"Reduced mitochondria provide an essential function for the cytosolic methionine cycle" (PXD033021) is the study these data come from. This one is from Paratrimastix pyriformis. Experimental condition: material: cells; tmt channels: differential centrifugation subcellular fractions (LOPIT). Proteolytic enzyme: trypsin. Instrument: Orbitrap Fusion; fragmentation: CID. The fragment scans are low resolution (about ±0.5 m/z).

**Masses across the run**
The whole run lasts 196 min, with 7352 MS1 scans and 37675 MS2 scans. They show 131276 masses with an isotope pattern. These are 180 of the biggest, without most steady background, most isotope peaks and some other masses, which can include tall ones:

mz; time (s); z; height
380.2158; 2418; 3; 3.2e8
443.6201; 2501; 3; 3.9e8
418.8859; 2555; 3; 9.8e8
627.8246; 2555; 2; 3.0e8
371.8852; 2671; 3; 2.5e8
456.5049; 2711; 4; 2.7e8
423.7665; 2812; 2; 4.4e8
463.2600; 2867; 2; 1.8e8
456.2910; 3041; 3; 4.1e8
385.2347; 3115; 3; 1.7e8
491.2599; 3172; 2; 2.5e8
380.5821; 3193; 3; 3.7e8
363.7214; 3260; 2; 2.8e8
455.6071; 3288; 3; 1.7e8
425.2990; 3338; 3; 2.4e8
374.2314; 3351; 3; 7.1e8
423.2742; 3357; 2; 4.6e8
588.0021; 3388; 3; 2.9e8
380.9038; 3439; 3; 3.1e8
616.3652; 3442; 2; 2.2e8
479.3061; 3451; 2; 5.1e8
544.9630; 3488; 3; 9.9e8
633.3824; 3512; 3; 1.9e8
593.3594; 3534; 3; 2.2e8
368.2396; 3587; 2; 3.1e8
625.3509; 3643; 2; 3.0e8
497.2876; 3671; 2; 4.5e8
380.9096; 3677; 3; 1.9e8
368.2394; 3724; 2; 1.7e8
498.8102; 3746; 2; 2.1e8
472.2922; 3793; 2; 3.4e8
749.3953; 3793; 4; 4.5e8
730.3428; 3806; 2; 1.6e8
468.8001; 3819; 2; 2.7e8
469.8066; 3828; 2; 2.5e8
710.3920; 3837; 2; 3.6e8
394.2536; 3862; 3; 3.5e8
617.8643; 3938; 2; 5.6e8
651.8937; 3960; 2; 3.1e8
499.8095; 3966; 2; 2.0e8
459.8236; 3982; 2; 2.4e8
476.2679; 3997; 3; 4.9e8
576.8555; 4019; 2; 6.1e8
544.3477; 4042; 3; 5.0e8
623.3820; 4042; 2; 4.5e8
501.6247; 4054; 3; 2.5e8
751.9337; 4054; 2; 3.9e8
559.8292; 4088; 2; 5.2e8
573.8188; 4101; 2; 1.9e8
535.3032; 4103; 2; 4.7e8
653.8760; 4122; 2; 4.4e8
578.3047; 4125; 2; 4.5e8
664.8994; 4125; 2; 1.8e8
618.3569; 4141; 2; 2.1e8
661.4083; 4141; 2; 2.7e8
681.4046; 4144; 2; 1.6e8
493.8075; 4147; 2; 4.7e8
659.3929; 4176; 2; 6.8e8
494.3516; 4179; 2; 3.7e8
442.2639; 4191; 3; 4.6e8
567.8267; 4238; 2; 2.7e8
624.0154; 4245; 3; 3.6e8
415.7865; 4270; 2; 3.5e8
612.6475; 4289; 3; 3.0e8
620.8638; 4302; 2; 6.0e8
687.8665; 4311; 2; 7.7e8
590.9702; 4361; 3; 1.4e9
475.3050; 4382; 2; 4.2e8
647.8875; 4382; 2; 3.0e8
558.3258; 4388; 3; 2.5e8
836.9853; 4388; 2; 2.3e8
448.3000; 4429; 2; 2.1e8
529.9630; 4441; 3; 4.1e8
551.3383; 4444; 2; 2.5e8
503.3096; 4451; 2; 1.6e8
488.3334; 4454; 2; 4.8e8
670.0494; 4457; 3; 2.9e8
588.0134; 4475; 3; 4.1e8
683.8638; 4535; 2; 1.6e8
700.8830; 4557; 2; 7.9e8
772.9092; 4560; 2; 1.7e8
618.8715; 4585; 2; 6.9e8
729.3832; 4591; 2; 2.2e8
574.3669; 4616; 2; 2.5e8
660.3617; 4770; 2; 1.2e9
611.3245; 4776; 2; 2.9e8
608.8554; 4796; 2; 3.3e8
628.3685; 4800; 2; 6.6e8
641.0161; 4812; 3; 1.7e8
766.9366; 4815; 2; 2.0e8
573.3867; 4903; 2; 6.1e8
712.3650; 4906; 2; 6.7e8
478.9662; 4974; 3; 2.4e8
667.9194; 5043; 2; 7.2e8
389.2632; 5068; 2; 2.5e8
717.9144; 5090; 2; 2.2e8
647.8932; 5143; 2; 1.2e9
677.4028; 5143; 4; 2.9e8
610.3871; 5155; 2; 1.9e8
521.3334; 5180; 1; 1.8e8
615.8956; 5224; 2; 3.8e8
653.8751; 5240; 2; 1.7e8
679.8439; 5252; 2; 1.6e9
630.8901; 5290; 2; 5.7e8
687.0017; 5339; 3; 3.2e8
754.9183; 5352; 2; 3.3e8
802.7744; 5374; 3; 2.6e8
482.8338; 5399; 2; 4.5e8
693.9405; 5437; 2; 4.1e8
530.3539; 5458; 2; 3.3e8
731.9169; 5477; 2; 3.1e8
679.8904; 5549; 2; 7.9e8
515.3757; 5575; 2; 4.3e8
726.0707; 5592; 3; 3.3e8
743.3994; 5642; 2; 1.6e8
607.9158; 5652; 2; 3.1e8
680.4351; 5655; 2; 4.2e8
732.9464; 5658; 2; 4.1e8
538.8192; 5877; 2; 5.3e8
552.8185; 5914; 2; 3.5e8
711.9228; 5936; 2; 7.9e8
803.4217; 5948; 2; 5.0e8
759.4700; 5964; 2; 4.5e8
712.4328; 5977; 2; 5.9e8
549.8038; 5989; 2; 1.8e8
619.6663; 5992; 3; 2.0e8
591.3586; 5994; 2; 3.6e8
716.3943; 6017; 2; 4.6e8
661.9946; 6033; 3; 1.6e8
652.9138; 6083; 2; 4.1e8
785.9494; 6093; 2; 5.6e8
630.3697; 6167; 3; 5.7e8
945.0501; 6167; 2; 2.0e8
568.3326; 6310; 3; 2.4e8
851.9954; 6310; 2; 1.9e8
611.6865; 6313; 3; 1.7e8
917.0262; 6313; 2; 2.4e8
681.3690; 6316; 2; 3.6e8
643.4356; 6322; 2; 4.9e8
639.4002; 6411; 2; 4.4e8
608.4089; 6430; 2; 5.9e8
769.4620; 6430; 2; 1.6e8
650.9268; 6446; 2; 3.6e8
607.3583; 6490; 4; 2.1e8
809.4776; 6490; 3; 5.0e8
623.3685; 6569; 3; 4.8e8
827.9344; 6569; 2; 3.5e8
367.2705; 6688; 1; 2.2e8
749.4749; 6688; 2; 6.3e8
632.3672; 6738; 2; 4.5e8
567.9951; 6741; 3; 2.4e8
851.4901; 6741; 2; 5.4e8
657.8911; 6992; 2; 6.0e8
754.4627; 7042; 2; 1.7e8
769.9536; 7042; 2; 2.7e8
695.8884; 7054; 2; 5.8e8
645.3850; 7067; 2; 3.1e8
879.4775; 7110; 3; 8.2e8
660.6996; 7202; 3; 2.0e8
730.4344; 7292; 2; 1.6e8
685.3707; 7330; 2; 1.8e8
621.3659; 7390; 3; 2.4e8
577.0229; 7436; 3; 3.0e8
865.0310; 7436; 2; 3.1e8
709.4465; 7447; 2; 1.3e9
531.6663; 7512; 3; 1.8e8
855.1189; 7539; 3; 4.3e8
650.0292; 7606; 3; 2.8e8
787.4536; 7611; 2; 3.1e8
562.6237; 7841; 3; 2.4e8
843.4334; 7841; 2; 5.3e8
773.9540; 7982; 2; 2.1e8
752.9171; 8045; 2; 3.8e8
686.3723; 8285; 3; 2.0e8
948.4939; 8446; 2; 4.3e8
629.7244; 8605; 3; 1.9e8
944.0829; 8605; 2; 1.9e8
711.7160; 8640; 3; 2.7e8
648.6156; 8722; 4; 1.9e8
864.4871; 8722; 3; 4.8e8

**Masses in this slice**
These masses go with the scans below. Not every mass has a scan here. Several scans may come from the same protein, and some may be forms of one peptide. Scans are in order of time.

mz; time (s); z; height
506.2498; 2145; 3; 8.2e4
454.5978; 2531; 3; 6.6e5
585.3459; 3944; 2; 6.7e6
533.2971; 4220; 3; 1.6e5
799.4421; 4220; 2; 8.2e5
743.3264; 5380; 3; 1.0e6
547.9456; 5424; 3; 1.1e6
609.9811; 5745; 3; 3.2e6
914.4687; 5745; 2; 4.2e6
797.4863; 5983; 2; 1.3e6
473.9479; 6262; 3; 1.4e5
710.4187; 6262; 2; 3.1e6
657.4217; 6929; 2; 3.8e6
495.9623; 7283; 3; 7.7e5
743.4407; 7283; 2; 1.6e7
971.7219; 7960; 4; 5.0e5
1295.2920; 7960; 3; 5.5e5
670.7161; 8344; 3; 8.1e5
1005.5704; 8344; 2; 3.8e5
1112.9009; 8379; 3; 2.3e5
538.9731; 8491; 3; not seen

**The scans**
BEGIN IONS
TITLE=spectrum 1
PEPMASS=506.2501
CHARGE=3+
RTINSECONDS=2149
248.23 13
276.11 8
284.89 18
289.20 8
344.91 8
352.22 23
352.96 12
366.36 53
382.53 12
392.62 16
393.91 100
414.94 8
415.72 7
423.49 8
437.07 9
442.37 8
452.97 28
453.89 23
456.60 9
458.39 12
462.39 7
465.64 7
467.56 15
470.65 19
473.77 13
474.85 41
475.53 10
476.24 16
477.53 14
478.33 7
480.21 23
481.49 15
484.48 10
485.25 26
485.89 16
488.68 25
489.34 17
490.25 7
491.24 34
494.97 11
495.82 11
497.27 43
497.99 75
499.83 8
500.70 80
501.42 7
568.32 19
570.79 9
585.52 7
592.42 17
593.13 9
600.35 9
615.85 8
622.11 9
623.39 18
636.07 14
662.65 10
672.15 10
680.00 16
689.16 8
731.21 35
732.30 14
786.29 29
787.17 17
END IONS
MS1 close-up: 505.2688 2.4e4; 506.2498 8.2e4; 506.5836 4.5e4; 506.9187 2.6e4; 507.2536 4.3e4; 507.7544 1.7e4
Ion assignments:
289.20 → y2
689.16 → y6
786.29 → y7
393.91 → y7^2+
474.85 → y8^2+
568.32 → b3
731.21 → b4
366.36 → b4^2+
414.94 → b5^2+
500.70 → b7^2+
732.30 → b4 13C
787.17 → y7 13C
Hits:
  (+229.16)-HSNYPGDVENR, low, 55%
  something unlisted, low, 45%
Source protein: E3 ubiquitin-protein ligase HECTD1 (PAPYR_9153, A0ABQ8UCM9), if the peptide is right

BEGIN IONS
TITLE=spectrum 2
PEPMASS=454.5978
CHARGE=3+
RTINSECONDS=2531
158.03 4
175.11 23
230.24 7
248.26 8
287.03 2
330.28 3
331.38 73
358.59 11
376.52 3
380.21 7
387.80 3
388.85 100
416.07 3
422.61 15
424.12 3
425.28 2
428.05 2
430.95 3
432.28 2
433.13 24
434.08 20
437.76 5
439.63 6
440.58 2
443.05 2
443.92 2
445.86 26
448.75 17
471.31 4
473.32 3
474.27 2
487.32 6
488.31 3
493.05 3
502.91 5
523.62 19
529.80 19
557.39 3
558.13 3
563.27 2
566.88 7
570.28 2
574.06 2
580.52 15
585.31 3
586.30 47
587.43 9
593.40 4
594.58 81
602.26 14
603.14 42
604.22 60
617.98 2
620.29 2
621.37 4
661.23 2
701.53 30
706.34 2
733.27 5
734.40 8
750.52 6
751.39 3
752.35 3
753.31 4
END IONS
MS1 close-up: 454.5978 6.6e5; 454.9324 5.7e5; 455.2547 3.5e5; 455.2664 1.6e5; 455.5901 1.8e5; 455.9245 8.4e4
Ion assignments:
175.11 → y1
331.38 → y3^2+
388.85 → y4^2+
471.31 → b2
586.30 → b3
701.53 → b4
529.80 → b5^2+
594.58 → b6^2+
448.75 → prec-18^3+
587.43 → b3 13C
Hits:
  (+229.16)-QLDDK(+229.16)ER, very high, 98%
Source protein: Mitotic spindle-associated MMXD complex subunit MIP18 (PAPYR_5718, A0ABQ8UKP4)

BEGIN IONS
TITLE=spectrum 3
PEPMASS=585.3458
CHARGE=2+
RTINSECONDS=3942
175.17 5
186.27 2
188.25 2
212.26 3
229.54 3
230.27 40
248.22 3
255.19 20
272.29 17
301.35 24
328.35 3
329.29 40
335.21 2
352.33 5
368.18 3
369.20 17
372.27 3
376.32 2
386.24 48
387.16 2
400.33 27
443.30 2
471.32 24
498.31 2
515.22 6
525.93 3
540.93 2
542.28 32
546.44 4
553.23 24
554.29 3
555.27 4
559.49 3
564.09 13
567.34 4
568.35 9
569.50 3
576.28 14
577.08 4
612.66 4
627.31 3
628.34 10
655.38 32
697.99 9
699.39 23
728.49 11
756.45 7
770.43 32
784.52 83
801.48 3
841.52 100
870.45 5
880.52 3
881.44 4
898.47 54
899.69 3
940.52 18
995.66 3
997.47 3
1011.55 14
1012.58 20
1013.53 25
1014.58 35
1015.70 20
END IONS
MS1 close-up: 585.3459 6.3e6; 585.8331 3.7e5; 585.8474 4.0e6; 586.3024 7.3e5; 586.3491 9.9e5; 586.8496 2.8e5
Ion assignments:
175.17 → y1
272.29 → y2
386.24 → y3
515.22 → y4
628.34 → y5
699.39 → y6
770.43 → y7
841.52 → y8
329.29 → b1
400.33 → b2
471.32 → b3
542.28 → b4
655.38 → b5
784.52 → b6
898.47 → b7
995.66 → b8
255.19 → y2-17
368.18 → y3-18
369.20 → y3-17
498.31 → y4-17
880.52 → b7-18
881.44 → b7-17
301.35 → a1
372.27 → a2
443.30 → a3
576.28 → prec-18^2+
387.16 → y3 13C
Hits:
  (+229.16)-VAAALENPR, very high, 99%
Source protein: Mitotic spindle-associated MMXD complex subunit MIP18 (PAPYR_5718, A0ABQ8UKP4)

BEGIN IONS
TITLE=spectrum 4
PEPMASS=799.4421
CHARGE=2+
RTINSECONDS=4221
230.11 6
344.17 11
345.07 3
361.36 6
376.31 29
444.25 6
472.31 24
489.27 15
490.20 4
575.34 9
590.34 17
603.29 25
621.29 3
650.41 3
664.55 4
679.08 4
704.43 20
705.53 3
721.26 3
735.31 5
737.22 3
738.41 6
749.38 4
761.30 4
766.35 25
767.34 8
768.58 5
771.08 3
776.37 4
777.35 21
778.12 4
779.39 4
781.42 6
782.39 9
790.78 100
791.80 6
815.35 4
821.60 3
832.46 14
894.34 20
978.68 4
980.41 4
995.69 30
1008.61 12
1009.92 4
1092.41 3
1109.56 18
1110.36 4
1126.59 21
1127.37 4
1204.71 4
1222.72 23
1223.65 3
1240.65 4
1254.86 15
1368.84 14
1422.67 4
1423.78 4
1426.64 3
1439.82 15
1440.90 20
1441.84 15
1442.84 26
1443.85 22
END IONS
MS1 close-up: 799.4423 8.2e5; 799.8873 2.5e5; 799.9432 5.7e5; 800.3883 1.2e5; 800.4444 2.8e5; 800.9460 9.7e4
Ion assignments:
376.31 → y1
489.27 → y2
590.34 → y3
704.43 → y4
832.46 → y5
995.69 → y6
1126.59 → y7
1254.86 → y8
344.17 → b1
472.31 → b2
603.29 → b3
766.35 → b4
894.34 → b5
1008.61 → b6
1109.56 → b7
1222.72 → b8
815.35 → y5-17
749.38 → b4-17
1092.41 → b7-17
1204.71 → b8-18
444.25 → a2
575.34 → a3
738.41 → a4
980.41 → a6
790.78 → prec-18^2+
490.20 → y2 13C
705.53 → y4 13C
767.34 → b4 13C
1110.36 → b7 13C
1223.65 → b8 13C
Hits:
  (+229.16)-NQMYQNTLK(+229.16), very high, 99%
Source protein: Non-specific serine/threonine protein kinase (PAPYR_10880, A0ABQ8UAS8)

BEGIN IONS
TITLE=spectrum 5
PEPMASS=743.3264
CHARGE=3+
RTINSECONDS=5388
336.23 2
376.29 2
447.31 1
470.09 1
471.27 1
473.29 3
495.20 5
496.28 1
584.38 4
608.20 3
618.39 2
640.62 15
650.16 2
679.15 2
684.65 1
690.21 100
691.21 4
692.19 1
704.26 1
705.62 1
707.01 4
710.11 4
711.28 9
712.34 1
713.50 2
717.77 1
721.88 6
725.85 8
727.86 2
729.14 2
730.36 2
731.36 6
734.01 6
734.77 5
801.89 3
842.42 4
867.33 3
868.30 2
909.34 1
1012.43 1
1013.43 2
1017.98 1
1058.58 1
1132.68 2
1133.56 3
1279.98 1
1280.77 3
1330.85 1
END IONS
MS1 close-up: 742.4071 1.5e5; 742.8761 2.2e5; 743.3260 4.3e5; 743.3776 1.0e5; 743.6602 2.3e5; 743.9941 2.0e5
Ion assignments:
495.20 → y3
608.20 → y4
842.42 → y6
711.28 → y11^2+
867.33 → b14^2+
801.89 → b13-18^2+
496.28 → y3 13C
Hits:
  (+229.16)-YADGTATTC(+57.02)TDSFIC(+57.02)C(+57.02)R, high, 90%
Source protein: Sphingomyelin phosphodiesterase (PAPYR_5773, A0ABQ8UMJ5)

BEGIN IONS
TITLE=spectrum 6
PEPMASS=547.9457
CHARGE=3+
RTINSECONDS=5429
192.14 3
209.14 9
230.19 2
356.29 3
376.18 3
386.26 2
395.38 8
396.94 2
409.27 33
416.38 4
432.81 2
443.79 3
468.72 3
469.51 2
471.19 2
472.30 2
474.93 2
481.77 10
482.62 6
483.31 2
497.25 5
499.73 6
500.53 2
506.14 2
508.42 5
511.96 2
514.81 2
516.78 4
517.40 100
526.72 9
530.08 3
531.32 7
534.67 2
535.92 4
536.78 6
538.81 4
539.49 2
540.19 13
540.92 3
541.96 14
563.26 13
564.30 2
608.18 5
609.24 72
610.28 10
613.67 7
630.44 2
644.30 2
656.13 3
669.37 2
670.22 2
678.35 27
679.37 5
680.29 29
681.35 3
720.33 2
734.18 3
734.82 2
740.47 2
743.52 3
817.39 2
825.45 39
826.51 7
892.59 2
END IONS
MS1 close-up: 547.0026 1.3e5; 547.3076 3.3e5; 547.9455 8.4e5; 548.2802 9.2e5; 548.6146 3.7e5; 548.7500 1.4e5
Ion assignments:
563.26 → y4
678.35 → y5
825.45 → y6
481.77 → y7^2+
517.40 → y8^2+
609.24 → b3
680.29 → b4
817.39 → b5
409.27 → b5^2+
540.19 → b7^2+
541.96 → prec-18^3+
564.30 → y4 13C
610.28 → b3 13C
679.37 → y5 13C
681.35 → b4 13C
826.51 → y6 13C
Hits:
  (+229.16)-YTDAHFDFIQR, very high, 99%
Source protein: Dynein light intermediate chain (PAPYR_3494, A0ABQ8UMP4)

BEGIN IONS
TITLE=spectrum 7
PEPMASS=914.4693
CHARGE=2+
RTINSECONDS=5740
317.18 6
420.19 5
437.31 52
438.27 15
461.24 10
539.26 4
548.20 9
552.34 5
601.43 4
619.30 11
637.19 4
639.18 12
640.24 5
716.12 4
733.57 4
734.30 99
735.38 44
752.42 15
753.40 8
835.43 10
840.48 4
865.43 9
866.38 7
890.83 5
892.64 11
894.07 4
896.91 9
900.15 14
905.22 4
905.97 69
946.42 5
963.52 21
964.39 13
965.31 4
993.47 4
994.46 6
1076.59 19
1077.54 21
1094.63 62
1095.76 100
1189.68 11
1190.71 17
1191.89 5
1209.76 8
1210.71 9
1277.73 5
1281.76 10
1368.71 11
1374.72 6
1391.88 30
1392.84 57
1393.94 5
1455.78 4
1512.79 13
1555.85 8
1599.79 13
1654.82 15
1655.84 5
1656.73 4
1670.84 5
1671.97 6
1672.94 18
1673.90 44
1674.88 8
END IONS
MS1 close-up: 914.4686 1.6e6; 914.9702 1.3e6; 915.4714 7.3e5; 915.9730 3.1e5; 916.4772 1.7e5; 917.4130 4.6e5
Ion assignments:
437.31 → y3
552.34 → y4
752.42 → y6
865.43 → y7
993.47 → y8
1094.63 → y9
1209.76 → y10
317.18 → b1
461.24 → b3
619.30 → b5
734.30 → b6
835.43 → b7
963.52 → b8
1076.59 → b9
1189.68 → b10
1391.88 → b12
420.19 → y3-17
1077.54 → y9-17
601.43 → b5-18
946.42 → b8-17
1374.72 → b12-17
548.20 → b4 or y9^2+
438.27 → y3 13C
735.38 → b6 13C
753.40 → y6 13C
964.39 → b8 13C
Hits:
  (+229.16)-SGSSADTQILSDYVR, very high, 99%
Source protein: proteasome endopeptidase complex (PAPYR_6527, A0ABQ8UHD8)

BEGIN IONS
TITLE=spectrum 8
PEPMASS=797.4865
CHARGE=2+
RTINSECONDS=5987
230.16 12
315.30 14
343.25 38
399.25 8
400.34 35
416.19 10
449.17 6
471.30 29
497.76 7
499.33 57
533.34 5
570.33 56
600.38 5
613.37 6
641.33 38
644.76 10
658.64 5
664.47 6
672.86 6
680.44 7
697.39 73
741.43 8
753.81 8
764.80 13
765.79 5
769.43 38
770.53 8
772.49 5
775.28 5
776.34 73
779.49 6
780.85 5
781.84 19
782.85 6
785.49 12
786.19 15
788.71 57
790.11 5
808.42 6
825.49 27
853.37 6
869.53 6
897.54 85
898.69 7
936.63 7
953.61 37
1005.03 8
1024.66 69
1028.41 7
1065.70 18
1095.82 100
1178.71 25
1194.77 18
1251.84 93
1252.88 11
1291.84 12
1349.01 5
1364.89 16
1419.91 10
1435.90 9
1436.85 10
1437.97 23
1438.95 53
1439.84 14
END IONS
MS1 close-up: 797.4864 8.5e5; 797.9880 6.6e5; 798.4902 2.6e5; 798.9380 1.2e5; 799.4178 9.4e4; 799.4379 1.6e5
Ion assignments:
416.19 → y4
600.38 → y6
697.39 → y7
825.49 → y8
953.61 → y9
1024.66 → y10
1095.82 → y11
1194.77 → y12
1251.84 → y13
343.25 → b1
400.34 → b2
499.33 → b3
570.33 → b4
641.33 → b5
769.43 → b6
897.54 → b7
1065.70 → b9
1178.71 → b10
1291.84 → b11
1349.01 → b12
1419.91 → b13
399.25 → y4-17
680.44 → y7-17
808.42 → y8-17
936.63 → y9-17
315.30 → a1
471.30 → a3
613.37 → a5
741.43 → a6
869.53 → a7
788.71 → prec-18^2+
770.53 → b6 13C
898.69 → b7 13C
1252.88 → y13 13C
Hits:
  (+229.16)-LGVAAQQPAILGAR, very high, 99%
Source protein: Dynein light intermediate chain (PAPYR_3494, A0ABQ8UMP4)

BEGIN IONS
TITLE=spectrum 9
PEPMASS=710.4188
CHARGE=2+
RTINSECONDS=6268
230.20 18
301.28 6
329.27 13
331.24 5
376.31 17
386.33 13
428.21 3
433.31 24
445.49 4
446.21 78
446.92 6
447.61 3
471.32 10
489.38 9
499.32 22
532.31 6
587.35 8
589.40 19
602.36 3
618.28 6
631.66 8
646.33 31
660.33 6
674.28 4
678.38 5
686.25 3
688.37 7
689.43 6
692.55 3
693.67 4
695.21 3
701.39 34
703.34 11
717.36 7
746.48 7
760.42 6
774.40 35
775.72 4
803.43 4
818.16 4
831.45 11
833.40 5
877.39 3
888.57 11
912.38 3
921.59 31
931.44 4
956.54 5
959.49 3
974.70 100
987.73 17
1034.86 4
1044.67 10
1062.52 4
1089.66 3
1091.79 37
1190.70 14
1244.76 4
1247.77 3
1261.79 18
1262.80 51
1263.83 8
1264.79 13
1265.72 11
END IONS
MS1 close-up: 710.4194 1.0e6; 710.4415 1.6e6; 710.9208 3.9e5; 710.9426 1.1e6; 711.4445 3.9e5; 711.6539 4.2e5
Ion assignments:
376.31 → y1
489.38 → y2
602.36 → y3
746.48 → y5
974.70 → y7
1089.66 → y8
331.24 → b1
446.21 → b2
674.28 → b4
931.44 → b7
1044.67 → b8
471.32 → y2-18
956.54 → y7-18
428.21 → b2-18
703.34 → a5
701.39 → prec-18^2+
Hits:
  (+229.16)-TDPMGSLLK(+229.16), very high, 99%
Source protein: Sphingomyelin phosphodiesterase (PAPYR_5773, A0ABQ8UMJ5)

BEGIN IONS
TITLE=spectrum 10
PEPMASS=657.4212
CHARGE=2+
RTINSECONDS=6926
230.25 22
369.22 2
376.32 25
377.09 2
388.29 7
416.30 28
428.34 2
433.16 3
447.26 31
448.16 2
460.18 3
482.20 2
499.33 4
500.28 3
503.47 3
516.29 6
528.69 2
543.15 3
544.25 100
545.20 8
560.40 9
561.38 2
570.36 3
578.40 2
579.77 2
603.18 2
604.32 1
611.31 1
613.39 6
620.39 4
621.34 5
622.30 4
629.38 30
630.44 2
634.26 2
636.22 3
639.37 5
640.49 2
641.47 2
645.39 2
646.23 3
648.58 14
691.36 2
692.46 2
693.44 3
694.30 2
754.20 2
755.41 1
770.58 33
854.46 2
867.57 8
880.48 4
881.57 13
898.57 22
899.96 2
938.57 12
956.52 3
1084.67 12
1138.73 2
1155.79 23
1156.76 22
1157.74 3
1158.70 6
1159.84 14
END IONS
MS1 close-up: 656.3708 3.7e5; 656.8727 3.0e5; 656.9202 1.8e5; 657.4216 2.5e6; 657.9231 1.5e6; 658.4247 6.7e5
Ion assignments:
376.32 → y1
447.26 → y2
560.40 → y3
770.58 → y5
898.57 → y6
416.30 → b1
544.25 → b2
867.57 → b5
938.57 → b6
881.57 → y6-17
639.37 → b3-18
388.29 → a1
516.29 → a2
629.38 → a3
648.58 → prec-18^2+
448.16 → y2 13C
545.20 → b2 13C
561.38 → y3 13C
640.49 → b3-18 13C
Hits:
  (+229.16)-WQLPLAK(+229.16), high, 90%
Source protein: Sphingomyelin phosphodiesterase (PAPYR_5773, A0ABQ8UMJ5)

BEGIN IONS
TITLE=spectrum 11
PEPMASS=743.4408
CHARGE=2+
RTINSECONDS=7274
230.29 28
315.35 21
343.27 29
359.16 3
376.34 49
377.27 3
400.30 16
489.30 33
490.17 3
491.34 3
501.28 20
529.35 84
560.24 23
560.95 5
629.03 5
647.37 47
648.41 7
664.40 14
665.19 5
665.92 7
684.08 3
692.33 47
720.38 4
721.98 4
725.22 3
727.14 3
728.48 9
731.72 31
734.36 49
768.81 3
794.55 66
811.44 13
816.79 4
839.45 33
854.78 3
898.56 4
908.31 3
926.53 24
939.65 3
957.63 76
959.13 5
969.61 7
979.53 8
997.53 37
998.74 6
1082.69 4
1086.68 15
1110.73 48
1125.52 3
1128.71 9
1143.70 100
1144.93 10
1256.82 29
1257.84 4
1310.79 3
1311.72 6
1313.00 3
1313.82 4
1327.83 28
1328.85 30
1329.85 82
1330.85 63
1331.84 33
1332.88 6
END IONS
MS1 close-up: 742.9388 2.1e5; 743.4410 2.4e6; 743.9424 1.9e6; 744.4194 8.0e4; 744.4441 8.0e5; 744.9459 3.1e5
Ion assignments:
376.34 → y1
489.30 → y2
560.24 → y3
647.37 → y4
794.55 → y5
957.63 → y6
1086.68 → y7
1143.70 → y8
343.27 → b1
400.30 → b2
529.35 → b3
692.33 → b4
839.45 → b5
926.53 → b6
997.53 → b7
1110.73 → b8
939.65 → y6-18
979.53 → b7-18
501.28 → a3
664.40 → a4
811.44 → a5
898.56 → a6
969.61 → a7
1082.69 → a8
315.35 → a1 or y4-18^2+
734.36 → prec-18^2+
377.27 → y1 13C
490.17 → y2 13C
648.41 → y4 13C
Hits:
  (+229.16)-IGEYFSALK(+229.16), very high, 99%
Source protein: Uncharacterized protein (PAPYR_4716, A0ABQ8UPZ4)

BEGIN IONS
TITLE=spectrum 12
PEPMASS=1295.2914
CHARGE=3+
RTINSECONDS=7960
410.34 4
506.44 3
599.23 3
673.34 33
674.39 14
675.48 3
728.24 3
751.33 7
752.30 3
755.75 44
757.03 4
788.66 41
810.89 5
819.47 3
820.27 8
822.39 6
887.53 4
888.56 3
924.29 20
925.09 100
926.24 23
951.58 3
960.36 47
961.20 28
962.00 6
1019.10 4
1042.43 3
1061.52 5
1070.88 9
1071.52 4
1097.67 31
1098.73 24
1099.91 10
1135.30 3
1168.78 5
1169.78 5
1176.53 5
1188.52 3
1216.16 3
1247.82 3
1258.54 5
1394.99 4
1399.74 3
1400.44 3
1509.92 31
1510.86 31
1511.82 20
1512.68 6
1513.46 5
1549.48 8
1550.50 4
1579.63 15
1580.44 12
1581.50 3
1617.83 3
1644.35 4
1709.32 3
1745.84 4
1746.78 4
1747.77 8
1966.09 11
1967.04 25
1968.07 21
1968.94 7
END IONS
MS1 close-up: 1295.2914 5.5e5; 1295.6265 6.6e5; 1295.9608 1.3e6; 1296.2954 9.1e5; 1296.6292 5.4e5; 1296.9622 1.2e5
Ion assignments:
673.34 → y4
788.66 → y5
887.53 → y6
1097.67 → y8
1168.78 → y9
1509.92 → y12
755.75 → y12^2+
819.47 → y13^2+
960.36 → y16^2+
599.23 → b5
728.24 → b6
1745.84 → b14
1966.09 → b16
1019.10 → b17^2+
674.39 → y4 13C
1098.73 → y8 13C
1510.86 → y12 13C
1746.78 → b14 13C
Hits:
  (+42.01)-AEVQEEPYVDREEEGYAPLQPDEAPLVDPAEK(+229.16), high, 90%
Source protein: Uncharacterized protein (PAPYR_4716, A0ABQ8UPZ4)

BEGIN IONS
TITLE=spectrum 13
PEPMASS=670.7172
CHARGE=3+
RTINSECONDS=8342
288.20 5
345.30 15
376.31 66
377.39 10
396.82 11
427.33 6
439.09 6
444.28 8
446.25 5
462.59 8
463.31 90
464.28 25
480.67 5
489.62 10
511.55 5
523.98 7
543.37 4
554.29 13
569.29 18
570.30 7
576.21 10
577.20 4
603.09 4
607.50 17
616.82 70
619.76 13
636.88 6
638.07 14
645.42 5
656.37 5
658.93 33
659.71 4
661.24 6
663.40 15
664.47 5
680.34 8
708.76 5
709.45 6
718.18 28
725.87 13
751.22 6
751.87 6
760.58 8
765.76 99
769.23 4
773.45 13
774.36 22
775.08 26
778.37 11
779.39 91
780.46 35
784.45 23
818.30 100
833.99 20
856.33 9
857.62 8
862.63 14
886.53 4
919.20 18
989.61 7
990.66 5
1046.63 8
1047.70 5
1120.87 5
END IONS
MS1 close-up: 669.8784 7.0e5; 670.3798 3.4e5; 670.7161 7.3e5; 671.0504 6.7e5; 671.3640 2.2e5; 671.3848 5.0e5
Ion assignments:
376.31 → y1
463.31 → y2
576.21 → y3
663.40 → y4
778.37 → y5
511.55 → y7^2+
680.34 → b4
779.39 → b5
989.61 → b7
1046.63 → b8
523.98 → b8^2+
718.18 → b11^2+
774.36 → b12^2+
818.30 → b13^2+
446.25 → y2-17
645.42 → y4-18
607.50 → y9-18^2+
765.76 → b12-18^2+
616.82 → b9^2+ or y9^2+
377.39 → y1 13C
464.28 → y2 13C
577.20 → y3 13C
664.47 → y4 13C
780.46 → b5 13C
990.66 → b7 13C
1047.70 → b8 13C
Hits:
  (+229.16)-SSLYVPLGWDSLSK(+229.16), very high, 99%
Source protein: Dynein light intermediate chain (PAPYR_3494, A0ABQ8UMP4)

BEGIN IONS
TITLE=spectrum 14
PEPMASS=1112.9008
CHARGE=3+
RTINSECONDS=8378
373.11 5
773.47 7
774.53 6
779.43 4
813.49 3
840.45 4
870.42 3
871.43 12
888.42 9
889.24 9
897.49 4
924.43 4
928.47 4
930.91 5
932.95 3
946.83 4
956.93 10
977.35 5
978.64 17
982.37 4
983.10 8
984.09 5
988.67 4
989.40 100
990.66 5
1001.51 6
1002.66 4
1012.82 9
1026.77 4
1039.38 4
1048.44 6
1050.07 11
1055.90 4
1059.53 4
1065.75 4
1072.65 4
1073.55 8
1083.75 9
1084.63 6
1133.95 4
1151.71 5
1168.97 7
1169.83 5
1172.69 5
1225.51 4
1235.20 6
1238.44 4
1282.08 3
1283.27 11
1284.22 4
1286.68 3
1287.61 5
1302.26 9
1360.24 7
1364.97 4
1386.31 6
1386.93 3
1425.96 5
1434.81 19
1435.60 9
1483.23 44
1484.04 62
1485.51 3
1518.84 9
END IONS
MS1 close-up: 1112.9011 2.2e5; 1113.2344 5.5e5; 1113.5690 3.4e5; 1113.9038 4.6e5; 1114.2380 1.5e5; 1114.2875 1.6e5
Ion assignments: nothing assigned
Hits: not identified

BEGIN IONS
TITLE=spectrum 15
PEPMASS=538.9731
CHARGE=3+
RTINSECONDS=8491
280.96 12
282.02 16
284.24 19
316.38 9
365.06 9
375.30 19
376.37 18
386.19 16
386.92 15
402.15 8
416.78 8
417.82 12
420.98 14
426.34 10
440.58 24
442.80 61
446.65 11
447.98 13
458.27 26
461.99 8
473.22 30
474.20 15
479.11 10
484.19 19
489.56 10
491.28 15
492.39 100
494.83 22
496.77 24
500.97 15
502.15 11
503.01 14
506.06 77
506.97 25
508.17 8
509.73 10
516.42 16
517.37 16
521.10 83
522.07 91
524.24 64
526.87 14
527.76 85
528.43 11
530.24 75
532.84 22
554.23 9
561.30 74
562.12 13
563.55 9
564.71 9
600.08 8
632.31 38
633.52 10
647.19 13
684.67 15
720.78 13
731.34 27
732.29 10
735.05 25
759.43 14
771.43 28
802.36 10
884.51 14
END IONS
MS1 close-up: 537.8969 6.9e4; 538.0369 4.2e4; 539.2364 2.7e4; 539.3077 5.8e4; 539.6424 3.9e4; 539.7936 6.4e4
Ion assignments:
375.30 → y3
561.30 → y4
632.31 → y5
731.34 → y6
458.27 → y8^2+
771.43 → b5
884.51 → b6
442.80 → b6^2+
492.39 → b7^2+
527.76 → b8^2+
562.12 → y4 13C
732.29 → y6 13C
Hits:
  (+229.16)-VIEEALVAWEAR, very high, 99%
Source protein: Adenosine/AMP deaminase family protein (PAPYR_2731, A0ABQ8UT46)

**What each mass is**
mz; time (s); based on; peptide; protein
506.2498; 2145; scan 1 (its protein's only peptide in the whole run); (+229.16)-HSNYPGDVENR (uncertain); E3 ubiquitin-protein ligase HECTD1 (A0ABQ8UCM9), if the peptide is right (rests on one peptide)
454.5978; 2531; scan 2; (+229.16)-QLDDK(+229.16)ER; Mitotic spindle-associated MMXD complex subunit MIP18 (A0ABQ8UKP4)
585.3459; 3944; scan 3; (+229.16)-VAAALENPR; Mitotic spindle-associated MMXD complex subunit MIP18 (A0ABQ8UKP4)
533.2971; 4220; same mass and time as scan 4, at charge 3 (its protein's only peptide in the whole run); (+229.16)-NQMYQNTLK(+229.16); Non-specific serine/threonine protein kinase (A0ABQ8UAS8) (rests on one peptide)
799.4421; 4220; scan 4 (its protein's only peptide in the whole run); (+229.16)-NQMYQNTLK(+229.16); Non-specific serine/threonine protein kinase (A0ABQ8UAS8) (rests on one peptide)
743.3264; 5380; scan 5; (+229.16)-YADGTATTC(+57.02)TDSFIC(+57.02)C(+57.02)R; Sphingomyelin phosphodiesterase (A0ABQ8UMJ5)
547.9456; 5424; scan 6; (+229.16)-YTDAHFDFIQR; Dynein light intermediate chain (A0ABQ8UMP4)
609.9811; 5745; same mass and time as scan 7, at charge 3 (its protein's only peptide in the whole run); (+229.16)-SGSSADTQILSDYVR; proteasome endopeptidase complex (A0ABQ8UHD8) (rests on one peptide)
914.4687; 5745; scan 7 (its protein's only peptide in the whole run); (+229.16)-SGSSADTQILSDYVR; proteasome endopeptidase complex (A0ABQ8UHD8) (rests on one peptide)
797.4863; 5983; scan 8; (+229.16)-LGVAAQQPAILGAR; Dynein light intermediate chain (A0ABQ8UMP4)
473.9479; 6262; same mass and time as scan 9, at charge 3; (+229.16)-TDPMGSLLK(+229.16); Sphingomyelin phosphodiesterase (A0ABQ8UMJ5)
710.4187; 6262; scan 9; (+229.16)-TDPMGSLLK(+229.16); Sphingomyelin phosphodiesterase (A0ABQ8UMJ5)
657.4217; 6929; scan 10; (+229.16)-WQLPLAK(+229.16); Sphingomyelin phosphodiesterase (A0ABQ8UMJ5)
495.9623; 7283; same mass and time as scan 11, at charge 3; (+229.16)-IGEYFSALK(+229.16); Uncharacterized protein (A0ABQ8UPZ4)
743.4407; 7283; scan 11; (+229.16)-IGEYFSALK(+229.16); Uncharacterized protein (A0ABQ8UPZ4)
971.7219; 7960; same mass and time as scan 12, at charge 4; (+42.01)-AEVQEEPYVDREEEGYAPLQPDEAPLVDPAEK(+229.16); Uncharacterized protein (A0ABQ8UPZ4)
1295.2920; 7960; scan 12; (+42.01)-AEVQEEPYVDREEEGYAPLQPDEAPLVDPAEK(+229.16); Uncharacterized protein (A0ABQ8UPZ4)
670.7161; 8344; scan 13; (+229.16)-SSLYVPLGWDSLSK(+229.16); Dynein light intermediate chain (A0ABQ8UMP4)
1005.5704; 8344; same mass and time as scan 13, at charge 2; (+229.16)-SSLYVPLGWDSLSK(+229.16); Dynein light intermediate chain (A0ABQ8UMP4)
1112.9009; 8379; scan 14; unknown; -
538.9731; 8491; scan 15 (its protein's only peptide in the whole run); (+229.16)-VIEEALVAWEAR; Adenosine/AMP deaminase family protein (A0ABQ8UT46) (rests on one peptide)

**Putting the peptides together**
- Scans 2 and 3: 2 peptides of Mitotic spindle-associated MMXD complex subunit MIP18 (PAPYR_5718, A0ABQ8UKP4). These scans cover residues 117-132 of its 167 residues.
- Scans 5, 9 and 10: 3 peptides of Sphingomyelin phosphodiesterase (PAPYR_5773, A0ABQ8UMJ5). These scans cover residues 100-116, 439-445 and 500-508 of its 577 residues.
- Scans 6, 8 and 13: 3 peptides of Dynein light intermediate chain (PAPYR_3494, A0ABQ8UMP4). These scans cover residues 136-149, 245-255 and 307-320 of its 497 residues.
- Scans 11 and 12: 2 peptides of Uncharacterized protein (PAPYR_4716, A0ABQ8UPZ4). These scans cover residues 2-33 and 137-145 of its 228 residues.